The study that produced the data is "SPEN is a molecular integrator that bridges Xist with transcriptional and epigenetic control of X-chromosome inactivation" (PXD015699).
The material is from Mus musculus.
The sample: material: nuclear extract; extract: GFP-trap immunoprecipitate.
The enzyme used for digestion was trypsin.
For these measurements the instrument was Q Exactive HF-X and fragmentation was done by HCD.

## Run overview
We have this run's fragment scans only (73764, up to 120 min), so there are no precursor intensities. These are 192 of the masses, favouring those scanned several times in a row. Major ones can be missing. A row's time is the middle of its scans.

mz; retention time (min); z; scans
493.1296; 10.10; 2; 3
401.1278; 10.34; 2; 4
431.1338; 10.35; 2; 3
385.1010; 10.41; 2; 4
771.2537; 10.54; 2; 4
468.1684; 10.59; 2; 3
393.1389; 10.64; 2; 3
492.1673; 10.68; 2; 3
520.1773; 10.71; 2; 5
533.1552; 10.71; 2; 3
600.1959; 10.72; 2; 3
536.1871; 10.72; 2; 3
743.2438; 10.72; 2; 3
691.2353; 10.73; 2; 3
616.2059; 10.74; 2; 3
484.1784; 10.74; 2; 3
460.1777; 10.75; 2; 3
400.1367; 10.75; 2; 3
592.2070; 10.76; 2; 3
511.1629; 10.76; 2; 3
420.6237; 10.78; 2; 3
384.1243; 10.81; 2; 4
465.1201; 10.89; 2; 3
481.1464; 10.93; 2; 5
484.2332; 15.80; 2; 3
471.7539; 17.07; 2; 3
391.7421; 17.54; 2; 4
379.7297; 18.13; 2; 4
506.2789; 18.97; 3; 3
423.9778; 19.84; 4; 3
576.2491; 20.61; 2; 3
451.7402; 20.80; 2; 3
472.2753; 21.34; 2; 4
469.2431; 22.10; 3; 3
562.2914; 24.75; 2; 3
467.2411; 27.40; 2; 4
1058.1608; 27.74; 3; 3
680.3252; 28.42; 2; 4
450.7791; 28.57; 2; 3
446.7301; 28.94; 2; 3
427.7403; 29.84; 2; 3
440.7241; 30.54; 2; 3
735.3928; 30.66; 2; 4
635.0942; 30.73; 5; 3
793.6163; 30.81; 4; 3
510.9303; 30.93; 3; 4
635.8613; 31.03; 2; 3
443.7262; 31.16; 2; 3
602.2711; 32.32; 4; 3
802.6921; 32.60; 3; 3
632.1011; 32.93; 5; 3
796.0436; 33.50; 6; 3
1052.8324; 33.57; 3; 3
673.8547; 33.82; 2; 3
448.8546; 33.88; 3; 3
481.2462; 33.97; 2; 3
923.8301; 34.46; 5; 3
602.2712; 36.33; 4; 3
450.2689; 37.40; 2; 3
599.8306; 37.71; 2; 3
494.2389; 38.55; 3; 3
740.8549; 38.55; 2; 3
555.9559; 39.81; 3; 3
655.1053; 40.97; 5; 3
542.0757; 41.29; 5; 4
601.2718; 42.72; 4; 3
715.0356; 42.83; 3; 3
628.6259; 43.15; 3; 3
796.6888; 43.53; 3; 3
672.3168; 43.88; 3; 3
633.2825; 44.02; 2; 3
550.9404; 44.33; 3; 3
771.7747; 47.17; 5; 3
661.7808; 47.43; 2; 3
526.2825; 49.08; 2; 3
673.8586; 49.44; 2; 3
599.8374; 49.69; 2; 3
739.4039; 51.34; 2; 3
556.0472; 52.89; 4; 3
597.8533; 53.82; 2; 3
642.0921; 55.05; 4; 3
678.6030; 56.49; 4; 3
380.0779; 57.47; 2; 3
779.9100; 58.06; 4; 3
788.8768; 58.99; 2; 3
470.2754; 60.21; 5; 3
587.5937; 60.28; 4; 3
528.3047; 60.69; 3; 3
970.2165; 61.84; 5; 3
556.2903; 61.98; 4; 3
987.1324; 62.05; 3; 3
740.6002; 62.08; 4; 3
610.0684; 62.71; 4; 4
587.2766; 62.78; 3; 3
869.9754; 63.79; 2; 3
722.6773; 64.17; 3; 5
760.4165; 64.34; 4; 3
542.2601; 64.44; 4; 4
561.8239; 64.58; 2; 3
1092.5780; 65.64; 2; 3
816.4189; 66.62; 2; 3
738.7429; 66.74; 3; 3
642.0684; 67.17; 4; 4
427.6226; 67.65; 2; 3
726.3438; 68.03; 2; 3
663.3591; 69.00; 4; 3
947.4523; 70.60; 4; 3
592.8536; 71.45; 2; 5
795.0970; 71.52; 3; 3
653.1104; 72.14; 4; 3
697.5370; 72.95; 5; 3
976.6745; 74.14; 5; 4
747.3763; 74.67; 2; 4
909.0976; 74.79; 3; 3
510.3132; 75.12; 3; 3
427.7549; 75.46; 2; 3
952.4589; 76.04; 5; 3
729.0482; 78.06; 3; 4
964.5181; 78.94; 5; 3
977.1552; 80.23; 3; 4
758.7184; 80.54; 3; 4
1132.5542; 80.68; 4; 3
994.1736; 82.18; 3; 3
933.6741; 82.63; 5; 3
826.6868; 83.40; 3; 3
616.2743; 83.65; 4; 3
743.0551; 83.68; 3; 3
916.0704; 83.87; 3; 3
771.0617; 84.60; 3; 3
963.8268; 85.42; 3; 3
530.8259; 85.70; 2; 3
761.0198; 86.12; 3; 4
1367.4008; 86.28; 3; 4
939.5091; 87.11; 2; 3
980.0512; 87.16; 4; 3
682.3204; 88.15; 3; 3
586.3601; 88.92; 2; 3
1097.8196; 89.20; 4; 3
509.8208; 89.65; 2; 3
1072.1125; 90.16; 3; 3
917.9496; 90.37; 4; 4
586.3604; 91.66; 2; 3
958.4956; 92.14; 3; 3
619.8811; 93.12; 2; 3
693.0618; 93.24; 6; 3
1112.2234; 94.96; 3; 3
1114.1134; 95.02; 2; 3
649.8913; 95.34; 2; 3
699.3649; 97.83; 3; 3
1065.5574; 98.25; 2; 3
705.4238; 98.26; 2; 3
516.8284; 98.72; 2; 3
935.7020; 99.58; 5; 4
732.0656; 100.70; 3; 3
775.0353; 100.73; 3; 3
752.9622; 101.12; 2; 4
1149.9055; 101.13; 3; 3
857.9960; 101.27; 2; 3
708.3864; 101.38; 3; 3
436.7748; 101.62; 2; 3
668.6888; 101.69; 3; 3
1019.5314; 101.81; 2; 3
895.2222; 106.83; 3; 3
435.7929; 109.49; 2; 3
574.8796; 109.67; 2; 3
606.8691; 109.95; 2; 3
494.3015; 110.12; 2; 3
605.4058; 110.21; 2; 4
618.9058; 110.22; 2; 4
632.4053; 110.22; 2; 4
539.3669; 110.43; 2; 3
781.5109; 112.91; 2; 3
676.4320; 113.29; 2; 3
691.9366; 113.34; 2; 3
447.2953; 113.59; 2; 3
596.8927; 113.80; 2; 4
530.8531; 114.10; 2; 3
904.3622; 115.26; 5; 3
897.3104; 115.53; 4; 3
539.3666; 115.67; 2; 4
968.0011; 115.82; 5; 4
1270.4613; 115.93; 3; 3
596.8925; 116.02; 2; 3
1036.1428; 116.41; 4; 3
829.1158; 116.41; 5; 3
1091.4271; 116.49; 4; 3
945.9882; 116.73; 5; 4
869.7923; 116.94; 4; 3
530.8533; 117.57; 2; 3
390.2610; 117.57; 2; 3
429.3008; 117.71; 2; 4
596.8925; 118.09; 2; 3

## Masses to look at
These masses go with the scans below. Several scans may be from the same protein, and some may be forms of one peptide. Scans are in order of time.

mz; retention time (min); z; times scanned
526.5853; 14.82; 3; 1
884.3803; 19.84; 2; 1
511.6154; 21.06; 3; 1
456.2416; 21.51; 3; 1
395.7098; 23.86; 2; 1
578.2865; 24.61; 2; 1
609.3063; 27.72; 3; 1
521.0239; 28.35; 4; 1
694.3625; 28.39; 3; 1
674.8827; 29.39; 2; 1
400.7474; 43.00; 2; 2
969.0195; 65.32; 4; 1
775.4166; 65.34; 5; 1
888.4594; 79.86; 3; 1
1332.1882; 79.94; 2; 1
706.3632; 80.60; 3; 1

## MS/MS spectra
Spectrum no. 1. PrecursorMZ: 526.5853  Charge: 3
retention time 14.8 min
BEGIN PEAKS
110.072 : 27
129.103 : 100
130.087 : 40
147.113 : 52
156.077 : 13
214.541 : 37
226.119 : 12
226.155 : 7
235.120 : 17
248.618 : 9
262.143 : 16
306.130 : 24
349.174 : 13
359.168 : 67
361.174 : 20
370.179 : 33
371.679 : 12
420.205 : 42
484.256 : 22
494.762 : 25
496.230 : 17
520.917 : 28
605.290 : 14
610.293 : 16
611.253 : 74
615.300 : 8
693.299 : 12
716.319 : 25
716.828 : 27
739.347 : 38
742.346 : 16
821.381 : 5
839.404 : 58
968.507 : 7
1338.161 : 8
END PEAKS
Putative peptide: RSDHDKPHQQSDK (prob. 0.99)
Source protein: Zinc finger CCCH domain-containing protein 4 (Zc3h4, Q6ZPZ3)
Explained peaks: 110.072 Imm-H; 129.103 y(1)-18; 130.087 y(1)-17; 147.113 y(1); 226.155 internal-KP; 235.120 internal-PH; 248.618 b(4)^2; 262.143 y(2); 306.130 b(5)^2; 349.174 y(3); 359.168 b(3); 361.174 b(6)-18^2; 370.179 b(6)^2; 371.679 y(6)^2; 420.205 y(7)^2; 484.256 y(8)^2; 496.230 b(4); 520.917 precursor-17^3; 605.290 y(5); 610.293 y(10)^2; 611.253 b(5); 615.300 b(10)^2; 693.299 internal-PHQQSD; 716.319 b(12)^2; 739.347 b(6); 742.346 y(6); 821.381 y(7)-18; 839.404 y(7)

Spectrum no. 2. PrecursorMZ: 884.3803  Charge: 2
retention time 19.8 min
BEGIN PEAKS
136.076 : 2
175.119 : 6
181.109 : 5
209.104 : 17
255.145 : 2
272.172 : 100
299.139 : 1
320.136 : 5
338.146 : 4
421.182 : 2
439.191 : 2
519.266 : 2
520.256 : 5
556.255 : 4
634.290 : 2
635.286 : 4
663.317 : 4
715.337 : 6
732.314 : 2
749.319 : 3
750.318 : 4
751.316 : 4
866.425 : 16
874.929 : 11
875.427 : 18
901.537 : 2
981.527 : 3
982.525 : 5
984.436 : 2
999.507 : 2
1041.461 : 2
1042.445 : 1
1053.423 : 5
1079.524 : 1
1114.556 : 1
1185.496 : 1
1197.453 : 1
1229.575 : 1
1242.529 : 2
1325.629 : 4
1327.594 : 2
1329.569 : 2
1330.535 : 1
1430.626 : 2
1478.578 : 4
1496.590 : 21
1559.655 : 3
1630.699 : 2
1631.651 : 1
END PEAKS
Putative peptide: HAETSGGSGPGDSGPSDPR (prob. 0.99)
Source protein: Zinc finger CCCH domain-containing protein 4 (Zc3h4, Q6ZPZ3)
Explained peaks: 175.119 y(1); 181.109 a(2); 209.104 b(2); 255.145 y(2)-17; 272.172 y(2); 320.136 b(3)-18; 338.146 b(3); 421.182 b(4)-18; 439.191 b(4); 715.337 y(7); 984.436 y(10); 1041.461 y(11); 1053.423 b(12); 1242.529 y(14); 1329.569 y(15); 1430.626 y(16); 1478.578 b(17)-18; 1496.590 b(17); 1559.655 y(17); 1630.699 y(18)

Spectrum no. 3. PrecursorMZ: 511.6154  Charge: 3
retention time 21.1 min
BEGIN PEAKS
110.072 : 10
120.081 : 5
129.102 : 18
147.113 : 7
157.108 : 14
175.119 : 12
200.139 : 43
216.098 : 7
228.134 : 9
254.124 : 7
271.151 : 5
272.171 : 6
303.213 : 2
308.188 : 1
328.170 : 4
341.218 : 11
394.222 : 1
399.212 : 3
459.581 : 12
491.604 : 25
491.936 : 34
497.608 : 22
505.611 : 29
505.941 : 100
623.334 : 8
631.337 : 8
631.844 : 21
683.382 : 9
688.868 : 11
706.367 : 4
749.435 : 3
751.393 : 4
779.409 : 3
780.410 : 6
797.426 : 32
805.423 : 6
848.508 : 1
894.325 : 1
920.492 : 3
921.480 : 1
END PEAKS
Putative peptide: NRGPPPSWGRRPR (prob. 0.90)
Source protein: Serine/arginine-rich splicing factor 3 (Srsf3, P84104)
Explained peaks: 157.108 y(1)-18; 175.119 y(1); 254.124 b(2)-17; 271.151 b(2); 272.171 y(2); 328.170 b(3); 505.611 precursor-18^3; 505.941 precursor-17^3; 623.334 y(11)-17^2; 631.337 b(11)^2; 631.844 y(11)^2; 706.367 b(7)

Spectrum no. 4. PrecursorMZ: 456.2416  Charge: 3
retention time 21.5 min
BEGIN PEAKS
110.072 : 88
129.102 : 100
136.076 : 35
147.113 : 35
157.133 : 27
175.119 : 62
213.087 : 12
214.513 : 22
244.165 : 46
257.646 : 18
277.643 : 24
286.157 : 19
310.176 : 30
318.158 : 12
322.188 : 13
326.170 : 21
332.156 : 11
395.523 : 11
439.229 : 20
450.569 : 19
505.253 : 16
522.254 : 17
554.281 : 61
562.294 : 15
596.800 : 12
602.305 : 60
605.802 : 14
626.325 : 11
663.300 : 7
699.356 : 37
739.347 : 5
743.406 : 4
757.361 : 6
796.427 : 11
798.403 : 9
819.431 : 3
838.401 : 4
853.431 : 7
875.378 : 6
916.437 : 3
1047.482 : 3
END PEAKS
Putative peptide: SRNRGPPPSWGR (prob. 0.99)
Source protein: Serine/arginine-rich splicing factor 3 (Srsf3, P84104)
Explained peaks: 175.119 y(1); 257.646 b(4)^2; 277.643 b(5)-17^2; 286.157 b(5)^2; 326.170 b(6)-17^2; 450.569 precursor-17^3; 505.253 y(4); 554.281 b(5)-17; 562.294 y(10)^2; 596.800 b(11)^2; 602.305 y(5); 699.356 y(6); 853.431 y(8)

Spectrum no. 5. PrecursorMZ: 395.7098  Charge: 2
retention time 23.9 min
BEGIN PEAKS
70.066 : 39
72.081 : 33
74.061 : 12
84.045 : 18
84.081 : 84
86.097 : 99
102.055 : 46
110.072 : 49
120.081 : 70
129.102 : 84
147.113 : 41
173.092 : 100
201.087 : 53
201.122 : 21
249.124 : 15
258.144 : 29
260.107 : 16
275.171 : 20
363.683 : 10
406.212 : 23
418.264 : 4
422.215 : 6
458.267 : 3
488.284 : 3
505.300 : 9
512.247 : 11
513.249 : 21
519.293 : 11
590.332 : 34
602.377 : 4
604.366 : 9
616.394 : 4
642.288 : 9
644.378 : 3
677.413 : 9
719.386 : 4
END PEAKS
Putative peptide: AEALMQK (prob. 0.99)
Source protein: Cholesin (Chlsn, Q9CXL3)
Explained peaks: 84.045 Imm-E-18; 84.081 Imm-K-17; 86.097 Imm-L/I; 102.055 Imm-E; 129.102 y(1)-18; 147.113 y(1); 173.092 a(2); 201.087 b(2); 258.144 y(2)-17; 260.107 internal-MQ; 275.171 y(2); 406.212 y(3); 519.293 y(4); 590.332 y(5)

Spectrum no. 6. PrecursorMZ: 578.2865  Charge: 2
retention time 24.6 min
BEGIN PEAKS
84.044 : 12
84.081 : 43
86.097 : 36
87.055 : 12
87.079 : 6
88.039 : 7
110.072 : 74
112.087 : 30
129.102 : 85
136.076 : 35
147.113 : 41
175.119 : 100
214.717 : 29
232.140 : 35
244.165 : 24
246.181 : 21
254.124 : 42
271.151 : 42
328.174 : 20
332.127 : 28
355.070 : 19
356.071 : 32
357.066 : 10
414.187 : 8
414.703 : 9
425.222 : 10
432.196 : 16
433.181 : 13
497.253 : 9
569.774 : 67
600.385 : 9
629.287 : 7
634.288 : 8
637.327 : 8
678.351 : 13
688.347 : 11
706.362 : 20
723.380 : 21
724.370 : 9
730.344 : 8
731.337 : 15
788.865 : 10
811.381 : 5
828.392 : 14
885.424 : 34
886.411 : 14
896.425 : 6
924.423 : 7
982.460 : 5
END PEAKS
Against scan 3, this peptide measures about 377.27 Da lighter. The peaks in common include scan 3's b(2), b(3), b(7) and y(1).
Putative peptide: NRGPPPSW(diox)GR (prob. 0.90)
Source protein: Serine/arginine-rich splicing factor 3 (Srsf3, P84104)
Explained peaks: 87.055 a(1); 112.087 Imm-R-17; 175.119 y(1); 232.140 y(2); 254.124 b(2)-17; 271.151 b(2); 328.174 b(3); 414.703 y(7)^2; 425.222 b(4); 432.196 y(3)-18; 433.181 y(3)-17; 569.774 precursor-17^2; 634.288 y(5); 688.347 b(7)-18; 706.362 b(7); 731.337 y(6); 811.381 y(7)-17; 828.392 y(7); 885.424 y(8); 924.423 b(8)

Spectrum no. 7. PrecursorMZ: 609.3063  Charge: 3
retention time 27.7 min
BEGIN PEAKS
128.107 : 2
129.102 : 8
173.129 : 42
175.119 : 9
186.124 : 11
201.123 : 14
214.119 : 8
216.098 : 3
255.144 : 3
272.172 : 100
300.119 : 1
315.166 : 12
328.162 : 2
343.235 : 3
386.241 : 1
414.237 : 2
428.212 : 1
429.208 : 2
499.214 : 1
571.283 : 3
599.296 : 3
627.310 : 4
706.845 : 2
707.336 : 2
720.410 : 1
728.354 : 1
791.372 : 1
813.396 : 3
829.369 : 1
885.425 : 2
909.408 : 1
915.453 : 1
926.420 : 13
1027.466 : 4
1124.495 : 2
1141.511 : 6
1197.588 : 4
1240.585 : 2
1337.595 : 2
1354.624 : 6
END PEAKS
Putative peptide: TVNVNTPGQSEKPSDPR (prob. 0.99)
Source protein: Zinc finger CCCH domain-containing protein 4 (Zc3h4, Q6ZPZ3)
Explained peaks: 173.129 a(2); 175.119 y(1); 186.124 internal-VN-28; 201.123 b(2); 214.119 internal-VN; 216.098 internal-NT; 255.144 y(2)-17; 272.172 y(2); 300.119 internal-PSD; 315.166 b(3); 328.162 internal-NVN; 386.241 a(4); 414.237 b(4); 428.212 internal-KPSD; 429.208 internal-NVNT; 499.214 internal-PGQSE; 571.283 y(5); 599.296 y(11)^2; 627.310 internal-PGQSEK; 706.845 y(13)^2; 813.396 y(15)^2; 915.453 y(8); 1197.588 y(11)

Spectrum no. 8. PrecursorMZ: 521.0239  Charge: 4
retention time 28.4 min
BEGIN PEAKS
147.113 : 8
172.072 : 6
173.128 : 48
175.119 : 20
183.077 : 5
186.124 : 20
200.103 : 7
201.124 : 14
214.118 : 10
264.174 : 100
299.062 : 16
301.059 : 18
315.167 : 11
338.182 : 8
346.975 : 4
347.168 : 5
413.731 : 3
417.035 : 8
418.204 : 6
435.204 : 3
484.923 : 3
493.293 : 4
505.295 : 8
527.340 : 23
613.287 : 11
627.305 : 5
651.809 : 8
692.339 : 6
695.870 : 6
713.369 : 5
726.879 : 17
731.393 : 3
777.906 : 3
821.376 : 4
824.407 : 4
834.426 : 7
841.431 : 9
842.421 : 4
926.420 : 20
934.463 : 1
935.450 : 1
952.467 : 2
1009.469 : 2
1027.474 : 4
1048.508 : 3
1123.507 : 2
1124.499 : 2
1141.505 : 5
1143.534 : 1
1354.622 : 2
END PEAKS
Against scan 7, the neutral mass is about 255.17 Da heavier. The peaks in common include that scan's b(2), b(3) and y(1). Shifted by that mass, divided by the ion's charge: that scan's y(2) to 527.340 (y(4) here), y(11)^2 to 726.879 (y(13)^2 here), y(13)^2 to 834.426 (y(15)^2 here).
Putative peptide: TVNVNTPGQSEKPSDPRVR (prob. 0.90)
Source protein: Zinc finger CCCH domain-containing protein 4 (Zc3h4, Q6ZPZ3)
Explained peaks: 173.128 a(2); 175.119 y(1); 186.124 internal-VN-28; 201.124 b(2); 214.118 internal-VN; 264.174 y(4)^2; 315.167 b(3); 413.731 y(7)^2; 484.923 y(13)^3; 527.340 y(4); 627.305 internal-PGQSEK; 726.879 y(13)^2; 834.426 y(15)^2

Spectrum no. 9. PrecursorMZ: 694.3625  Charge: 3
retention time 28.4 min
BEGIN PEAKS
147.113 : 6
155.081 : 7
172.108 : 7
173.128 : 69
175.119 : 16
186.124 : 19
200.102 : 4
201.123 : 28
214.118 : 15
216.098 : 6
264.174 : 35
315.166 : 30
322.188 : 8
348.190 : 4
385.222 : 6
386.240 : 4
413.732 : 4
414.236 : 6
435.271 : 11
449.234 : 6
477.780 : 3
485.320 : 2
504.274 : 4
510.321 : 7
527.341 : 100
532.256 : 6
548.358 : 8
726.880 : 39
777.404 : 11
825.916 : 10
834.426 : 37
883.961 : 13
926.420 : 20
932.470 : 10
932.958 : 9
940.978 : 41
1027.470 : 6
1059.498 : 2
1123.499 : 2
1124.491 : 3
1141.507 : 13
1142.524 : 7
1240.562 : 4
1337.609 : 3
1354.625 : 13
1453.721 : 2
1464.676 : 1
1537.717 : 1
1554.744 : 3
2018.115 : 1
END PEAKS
The same neutral mass as scan 8, in a different charge state and at about the same time. The peaks in common include scan 8's b(2), b(3), y(1), y(4), y(4)^2, y(7)^2, y(13)^2 and y(15)^2.
Putative peptide: TVNVNTPGQSEKPSDPRVR (prob. 0.99)
Source protein: Zinc finger CCCH domain-containing protein 4 (Zc3h4, Q6ZPZ3)
Explained peaks: 155.081 internal-PG; 173.128 a(2); 175.119 y(1); 186.124 internal-VN-28; 201.123 b(2); 214.118 internal-VN; 216.098 internal-NT; 264.174 y(4)^2; 315.166 b(3); 386.240 a(4); 413.732 y(7)^2; 414.236 b(4); 477.780 y(8)^2; 527.341 y(4); 726.880 y(13)^2; 777.404 y(14)^2; 825.916 y(15)-17^2; 834.426 y(15)^2; 883.961 y(16)^2; 932.470 y(17)-17^2; 940.978 y(17)^2; 1537.717 b(15)-17; 1554.744 b(15)

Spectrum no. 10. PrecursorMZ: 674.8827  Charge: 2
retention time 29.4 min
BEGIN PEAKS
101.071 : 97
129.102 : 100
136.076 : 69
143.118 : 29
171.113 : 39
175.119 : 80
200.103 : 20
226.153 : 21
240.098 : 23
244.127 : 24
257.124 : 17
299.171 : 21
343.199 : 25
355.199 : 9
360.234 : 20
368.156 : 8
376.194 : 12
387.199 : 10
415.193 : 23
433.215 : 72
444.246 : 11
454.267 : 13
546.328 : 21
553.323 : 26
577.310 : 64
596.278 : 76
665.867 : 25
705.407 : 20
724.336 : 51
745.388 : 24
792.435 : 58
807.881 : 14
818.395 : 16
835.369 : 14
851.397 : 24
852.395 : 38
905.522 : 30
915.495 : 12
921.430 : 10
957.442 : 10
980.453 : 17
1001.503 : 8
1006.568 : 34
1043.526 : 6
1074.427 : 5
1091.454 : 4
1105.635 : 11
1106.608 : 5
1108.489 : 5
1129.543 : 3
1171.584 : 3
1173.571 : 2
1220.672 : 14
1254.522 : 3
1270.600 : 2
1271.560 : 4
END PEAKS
Putative peptide: KDVTLSKPSFAR (prob. 0.99)
Source protein: Zinc finger CCCH domain-containing protein 4 (Zc3h4, Q6ZPZ3)
Explained peaks: 175.119 y(1); 244.127 b(2); 343.199 b(3); 376.194 y(3)-17; 444.246 b(4); 553.323 y(10)^2; 577.310 y(5); 705.407 y(6); 792.435 y(7); 905.522 y(8); 1006.568 y(9); 1105.635 y(10); 1220.672 y(11)

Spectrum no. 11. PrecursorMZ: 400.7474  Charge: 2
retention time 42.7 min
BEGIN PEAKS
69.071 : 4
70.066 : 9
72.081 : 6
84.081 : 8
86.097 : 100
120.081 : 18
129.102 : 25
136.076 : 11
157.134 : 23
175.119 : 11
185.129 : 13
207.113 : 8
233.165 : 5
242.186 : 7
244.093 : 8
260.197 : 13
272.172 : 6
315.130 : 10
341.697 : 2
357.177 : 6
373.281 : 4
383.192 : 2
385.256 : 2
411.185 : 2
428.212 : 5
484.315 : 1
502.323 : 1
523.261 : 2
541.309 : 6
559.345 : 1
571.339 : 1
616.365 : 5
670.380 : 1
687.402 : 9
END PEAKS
Putative peptide: IANELKL (prob. 0.95)
Source protein: Serine/threonine-protein kinase MARK2 (Mark2, Q05512) (or a close relative)
Explained peaks: 84.081 Imm-K-17; 86.097 Imm-L/I; 157.134 a(2); 185.129 b(2); 242.186 y(2)-18; 244.093 internal-NE; 260.197 y(2); 315.130 internal-ANE; 357.177 internal-NEL; 373.281 y(3); 411.185 b(4)-17; 428.212 b(4); 484.315 y(4)-18; 502.323 y(4); 616.365 y(5); 670.380 y(6)-17; 687.402 y(6)

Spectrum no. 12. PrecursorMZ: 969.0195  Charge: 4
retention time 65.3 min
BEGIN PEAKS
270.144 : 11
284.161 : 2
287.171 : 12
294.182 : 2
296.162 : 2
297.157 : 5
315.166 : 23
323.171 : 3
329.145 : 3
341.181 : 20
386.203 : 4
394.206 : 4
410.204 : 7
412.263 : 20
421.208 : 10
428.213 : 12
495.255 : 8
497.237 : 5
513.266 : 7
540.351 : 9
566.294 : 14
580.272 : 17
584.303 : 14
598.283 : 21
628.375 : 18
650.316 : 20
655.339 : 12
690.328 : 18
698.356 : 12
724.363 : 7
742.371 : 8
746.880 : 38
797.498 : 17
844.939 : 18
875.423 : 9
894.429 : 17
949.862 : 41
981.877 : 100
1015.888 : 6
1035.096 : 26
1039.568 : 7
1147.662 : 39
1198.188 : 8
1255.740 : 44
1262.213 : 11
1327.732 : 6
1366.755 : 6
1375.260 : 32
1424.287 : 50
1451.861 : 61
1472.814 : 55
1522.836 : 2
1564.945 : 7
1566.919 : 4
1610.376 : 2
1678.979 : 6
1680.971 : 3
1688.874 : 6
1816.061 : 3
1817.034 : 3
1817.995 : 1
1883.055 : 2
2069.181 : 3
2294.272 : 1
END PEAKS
Putative peptide: ATAAPTAASSTPPPEGATPQPGVHNLPVPTLFGTVKPAPK (prob. 0.99)
Source protein: Zinc finger CCCH domain-containing protein 4 (Zc3h4, Q6ZPZ3)
Explained peaks: 270.144 internal-APT; 287.171 a(4); 294.182 internal-PVP; 296.162 internal-TPP; 297.157 b(4)-18; 315.166 b(4); 323.171 internal-PQP; 341.181 internal-TAAP; 394.206 b(5)-18; 412.263 y(4); 421.208 internal-PPPE; 428.213 internal-PTAAS; 495.255 b(6)-18; 513.266 b(6); 540.351 y(5); 566.294 b(7)-18; 584.303 b(7); 628.375 y(12)^2; 655.339 b(8); 724.363 b(9)-18; 742.371 b(9); 797.498 y(8); 981.877 y(29)^3; 1035.096 y(20)^2; 1147.662 y(22)^2; 1198.188 y(23)^2; 1255.740 y(12); 1262.213 y(25)^2; 1366.755 y(27)-17^2; 1375.260 y(27)^2; 1451.861 y(14); 1522.836 y(30)^2; 1564.945 y(15); 1678.979 y(16); 1816.061 y(17); 2069.181 y(20); 2294.272 y(22)

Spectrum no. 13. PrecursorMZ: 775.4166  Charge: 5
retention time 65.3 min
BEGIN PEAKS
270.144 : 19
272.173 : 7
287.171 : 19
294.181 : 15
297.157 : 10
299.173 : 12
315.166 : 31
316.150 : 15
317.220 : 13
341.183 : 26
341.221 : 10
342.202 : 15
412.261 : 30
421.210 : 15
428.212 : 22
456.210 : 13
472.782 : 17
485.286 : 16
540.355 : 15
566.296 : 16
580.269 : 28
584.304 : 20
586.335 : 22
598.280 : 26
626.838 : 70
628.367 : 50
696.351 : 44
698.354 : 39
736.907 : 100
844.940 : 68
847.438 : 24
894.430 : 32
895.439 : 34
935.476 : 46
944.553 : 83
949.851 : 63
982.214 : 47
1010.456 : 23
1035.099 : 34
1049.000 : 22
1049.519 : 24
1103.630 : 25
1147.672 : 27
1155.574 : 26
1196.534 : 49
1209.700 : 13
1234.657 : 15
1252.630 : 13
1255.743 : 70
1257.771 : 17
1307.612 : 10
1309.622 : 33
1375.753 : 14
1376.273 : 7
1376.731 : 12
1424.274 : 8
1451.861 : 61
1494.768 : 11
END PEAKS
The same neutral mass as scan 12, in a different charge state and at about the same time. The peaks in common include scan 12's b(4), b(7), y(4), y(5), y(12), y(12)^2, y(14) and y(20)^2.
Putative peptide: ATAAPTAASSTPPPEGATPQPGVHNLPVPTLFGTVKPAPK (prob. 0.60) / none of these (prob. 0.40)
Source protein: Zinc finger CCCH domain-containing protein 4 (Zc3h4, Q6ZPZ3), if the peptide is right
Explained peaks: 270.144 internal-APT; 287.171 a(4); 294.181 internal-PVP; 297.157 b(4)-18; 315.166 b(4); 341.183 internal-TAAP; 412.261 y(4); 421.210 internal-PPPE; 428.212 internal-PTAAS; 456.210 internal-PEGAT; 472.782 y(9)^2; 540.355 y(5); 566.296 b(7)-18; 584.304 b(7); 628.367 y(12)^2; 944.553 y(9); 1035.099 y(20)^2; 1255.743 y(12); 1451.861 y(14)

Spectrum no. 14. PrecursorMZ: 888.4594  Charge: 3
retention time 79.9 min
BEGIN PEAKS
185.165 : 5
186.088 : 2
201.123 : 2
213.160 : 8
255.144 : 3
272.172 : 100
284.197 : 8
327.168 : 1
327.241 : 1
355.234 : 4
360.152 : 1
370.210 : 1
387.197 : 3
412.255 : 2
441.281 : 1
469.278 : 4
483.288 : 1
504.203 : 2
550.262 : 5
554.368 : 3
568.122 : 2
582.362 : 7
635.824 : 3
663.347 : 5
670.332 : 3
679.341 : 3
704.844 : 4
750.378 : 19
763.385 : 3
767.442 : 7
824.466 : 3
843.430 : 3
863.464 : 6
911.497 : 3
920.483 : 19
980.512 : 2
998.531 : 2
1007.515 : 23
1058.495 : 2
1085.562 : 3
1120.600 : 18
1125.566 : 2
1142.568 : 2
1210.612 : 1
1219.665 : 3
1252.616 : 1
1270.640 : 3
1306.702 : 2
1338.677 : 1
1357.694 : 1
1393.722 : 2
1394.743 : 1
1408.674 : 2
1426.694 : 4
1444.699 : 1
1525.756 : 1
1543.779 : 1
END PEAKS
Putative peptide: VLAAGGLGQGSSSGQSSVLSGISLYDPR (prob. 0.99)
Source protein: Zinc finger CCCH domain-containing protein 4 (Zc3h4, Q6ZPZ3)
Explained peaks: 185.165 a(2); 186.088 internal-GQ; 201.123 internal-LS; 213.160 b(2); 255.144 y(2)-17; 272.172 y(2); 284.197 b(3); 327.241 a(4); 355.234 b(4); 360.152 internal-QGSS; 387.197 y(3); 412.255 b(5); 441.281 a(6); 469.278 b(6); 550.262 y(4); 554.368 a(7); 582.362 b(7); 663.347 y(5); 750.378 y(6); 767.442 b(9); 824.466 b(10); 863.464 y(7); 911.497 b(11); 920.483 y(8); 980.512 b(12)-18; 998.531 b(12); 1007.515 y(9); 1085.562 b(13); 1120.600 y(10); 1219.665 y(11); 1270.640 b(15); 1306.702 y(12); 1393.722 y(13); 1426.694 b(17)-18; 1444.699 b(17); 1525.756 b(18)-18; 1543.779 b(18)

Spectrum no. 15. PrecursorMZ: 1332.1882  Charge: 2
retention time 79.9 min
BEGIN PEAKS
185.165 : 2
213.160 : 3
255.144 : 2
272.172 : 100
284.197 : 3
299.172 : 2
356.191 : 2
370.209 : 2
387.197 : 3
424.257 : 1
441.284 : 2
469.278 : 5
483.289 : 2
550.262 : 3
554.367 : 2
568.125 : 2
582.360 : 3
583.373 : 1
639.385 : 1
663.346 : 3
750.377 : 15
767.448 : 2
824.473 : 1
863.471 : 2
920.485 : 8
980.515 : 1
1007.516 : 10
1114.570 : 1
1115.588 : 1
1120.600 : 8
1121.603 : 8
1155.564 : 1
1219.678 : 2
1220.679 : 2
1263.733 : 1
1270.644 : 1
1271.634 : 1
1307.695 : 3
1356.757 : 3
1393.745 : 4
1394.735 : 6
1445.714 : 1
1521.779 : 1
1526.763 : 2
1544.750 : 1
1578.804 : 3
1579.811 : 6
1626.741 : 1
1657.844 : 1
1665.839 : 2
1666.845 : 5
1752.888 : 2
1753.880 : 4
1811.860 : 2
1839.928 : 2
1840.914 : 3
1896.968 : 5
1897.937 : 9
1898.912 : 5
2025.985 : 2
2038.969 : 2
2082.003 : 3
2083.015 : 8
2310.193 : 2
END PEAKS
Same neutral mass as scan 14, at another charge and at about the same time. Recurring here: scan 14's y(5), y(6), y(7), y(8), y(9), y(10), y(11) and y(13).
Putative peptide: VLAAGGLGQGSSSGQSSVLSGISLYDPR (prob. 0.99)
Source protein: Zinc finger CCCH domain-containing protein 4 (Zc3h4, Q6ZPZ3)
Explained peaks: 185.165 a(2); 213.160 b(2); 255.144 y(2)-17; 272.172 y(2); 284.197 b(3); 299.172 internal-LGQ; 356.191 internal-GLGQ; 387.197 y(3); 441.284 a(6); 469.278 b(6); 550.262 y(4); 554.367 a(7); 582.360 b(7); 639.385 b(8); 663.346 y(5); 750.377 y(6); 767.448 b(9); 824.473 b(10); 863.471 y(7); 920.485 y(8); 980.515 b(12)-18; 1007.516 y(9); 1120.600 y(10); 1121.603 y(10) 13C; 1219.678 y(11); 1220.679 y(11) 13C; 1270.644 b(15); 1393.745 y(13); 1521.779 y(14); 1526.763 b(18)-17; 1578.804 y(15); 1665.839 y(16); 1752.888 y(17); 1753.880 y(17) 13C; 1839.928 y(18); 1896.968 b(22)-17; 2082.003 y(21)

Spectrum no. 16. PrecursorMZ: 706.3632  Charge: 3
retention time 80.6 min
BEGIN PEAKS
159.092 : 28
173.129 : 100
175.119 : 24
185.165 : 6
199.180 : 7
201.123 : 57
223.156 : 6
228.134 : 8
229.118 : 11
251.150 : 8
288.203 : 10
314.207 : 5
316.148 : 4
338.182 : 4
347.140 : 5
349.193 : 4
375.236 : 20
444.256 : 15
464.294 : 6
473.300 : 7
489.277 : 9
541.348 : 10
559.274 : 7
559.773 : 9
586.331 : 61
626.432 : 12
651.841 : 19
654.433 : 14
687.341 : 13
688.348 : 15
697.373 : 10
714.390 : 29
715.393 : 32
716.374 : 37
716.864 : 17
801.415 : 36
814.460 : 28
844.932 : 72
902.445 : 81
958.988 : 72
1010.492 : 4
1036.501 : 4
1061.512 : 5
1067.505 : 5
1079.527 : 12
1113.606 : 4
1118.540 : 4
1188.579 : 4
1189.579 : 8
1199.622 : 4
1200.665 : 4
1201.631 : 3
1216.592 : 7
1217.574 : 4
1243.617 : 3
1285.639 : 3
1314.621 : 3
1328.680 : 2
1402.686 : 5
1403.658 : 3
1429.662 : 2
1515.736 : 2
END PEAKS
Putative peptide: SLLDSGLETAQDLRQDLSR (prob. 0.99)
Source protein: Kinesin-like protein KIF14 (Kif14, L0N7N1)
Explained peaks: 173.129 a(2); 175.119 y(1); 201.123 b(2); 229.118 internal-LD; 314.207 b(3); 316.148 internal-LDS; 375.236 y(3); 444.256 y(7)^2; 651.841 y(11)^2; 801.415 y(14)^2; 844.932 y(15)^2; 902.445 y(16)^2; 958.988 y(17)^2; 1201.631 y(10); 1285.639 y(11)-17

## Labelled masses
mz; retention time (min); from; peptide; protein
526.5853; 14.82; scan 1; RSDHDKPHQQSDK; Zc3h4
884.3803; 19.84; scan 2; HAETSGGSGPGDSGPSDPR; Zc3h4
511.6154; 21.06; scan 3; NRGPPPSWGRRPR; Srsf3
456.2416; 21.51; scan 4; SRNRGPPPSWGR; Srsf3
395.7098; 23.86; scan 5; AEALMQK; Chlsn
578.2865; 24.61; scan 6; NRGPPPSW(diox)GR; Srsf3
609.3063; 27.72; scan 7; TVNVNTPGQSEKPSDPR; Zc3h4
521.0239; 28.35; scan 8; TVNVNTPGQSEKPSDPRVR; Zc3h4
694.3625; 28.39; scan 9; TVNVNTPGQSEKPSDPRVR; Zc3h4
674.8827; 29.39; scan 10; KDVTLSKPSFAR; Zc3h4
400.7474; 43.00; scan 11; IANELKL; Mark2 (or a close relative)
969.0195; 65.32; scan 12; ATAAPTAASSTPPPEGATPQPGVHNLPVPTLFGTVKPAPK; Zc3h4
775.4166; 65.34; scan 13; ATAAPTAASSTPPPEGATPQPGVHNLPVPTLFGTVKPAPK (uncertain); Zc3h4, if the peptide is right
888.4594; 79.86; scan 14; VLAAGGLGQGSSSGQSSVLSGISLYDPR; Zc3h4
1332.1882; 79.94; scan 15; VLAAGGLGQGSSSGQSSVLSGISLYDPR; Zc3h4
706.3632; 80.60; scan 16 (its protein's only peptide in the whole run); SLLDSGLETAQDLRQDLSR; Kif14 (rests on one peptide)

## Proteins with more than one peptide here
- Scans 1, 2, 7, 8, 9, 10, 12, 14 and 15: 7 peptides of Zinc finger CCCH domain-containing protein 4 (Zc3h4, Q6ZPZ3). These scans cover residues 377-389, 882-900, 971-982, 1057-1075, 1126-1153 and 1226-1265 of its 1304 residues. Scan 13 may belong here too.
- Scans 3, 4 and 6: 3 peptides of Serine/arginine-rich splicing factor 3 (Srsf3, P84104). These scans cover residues 87-101 of its 164 residues.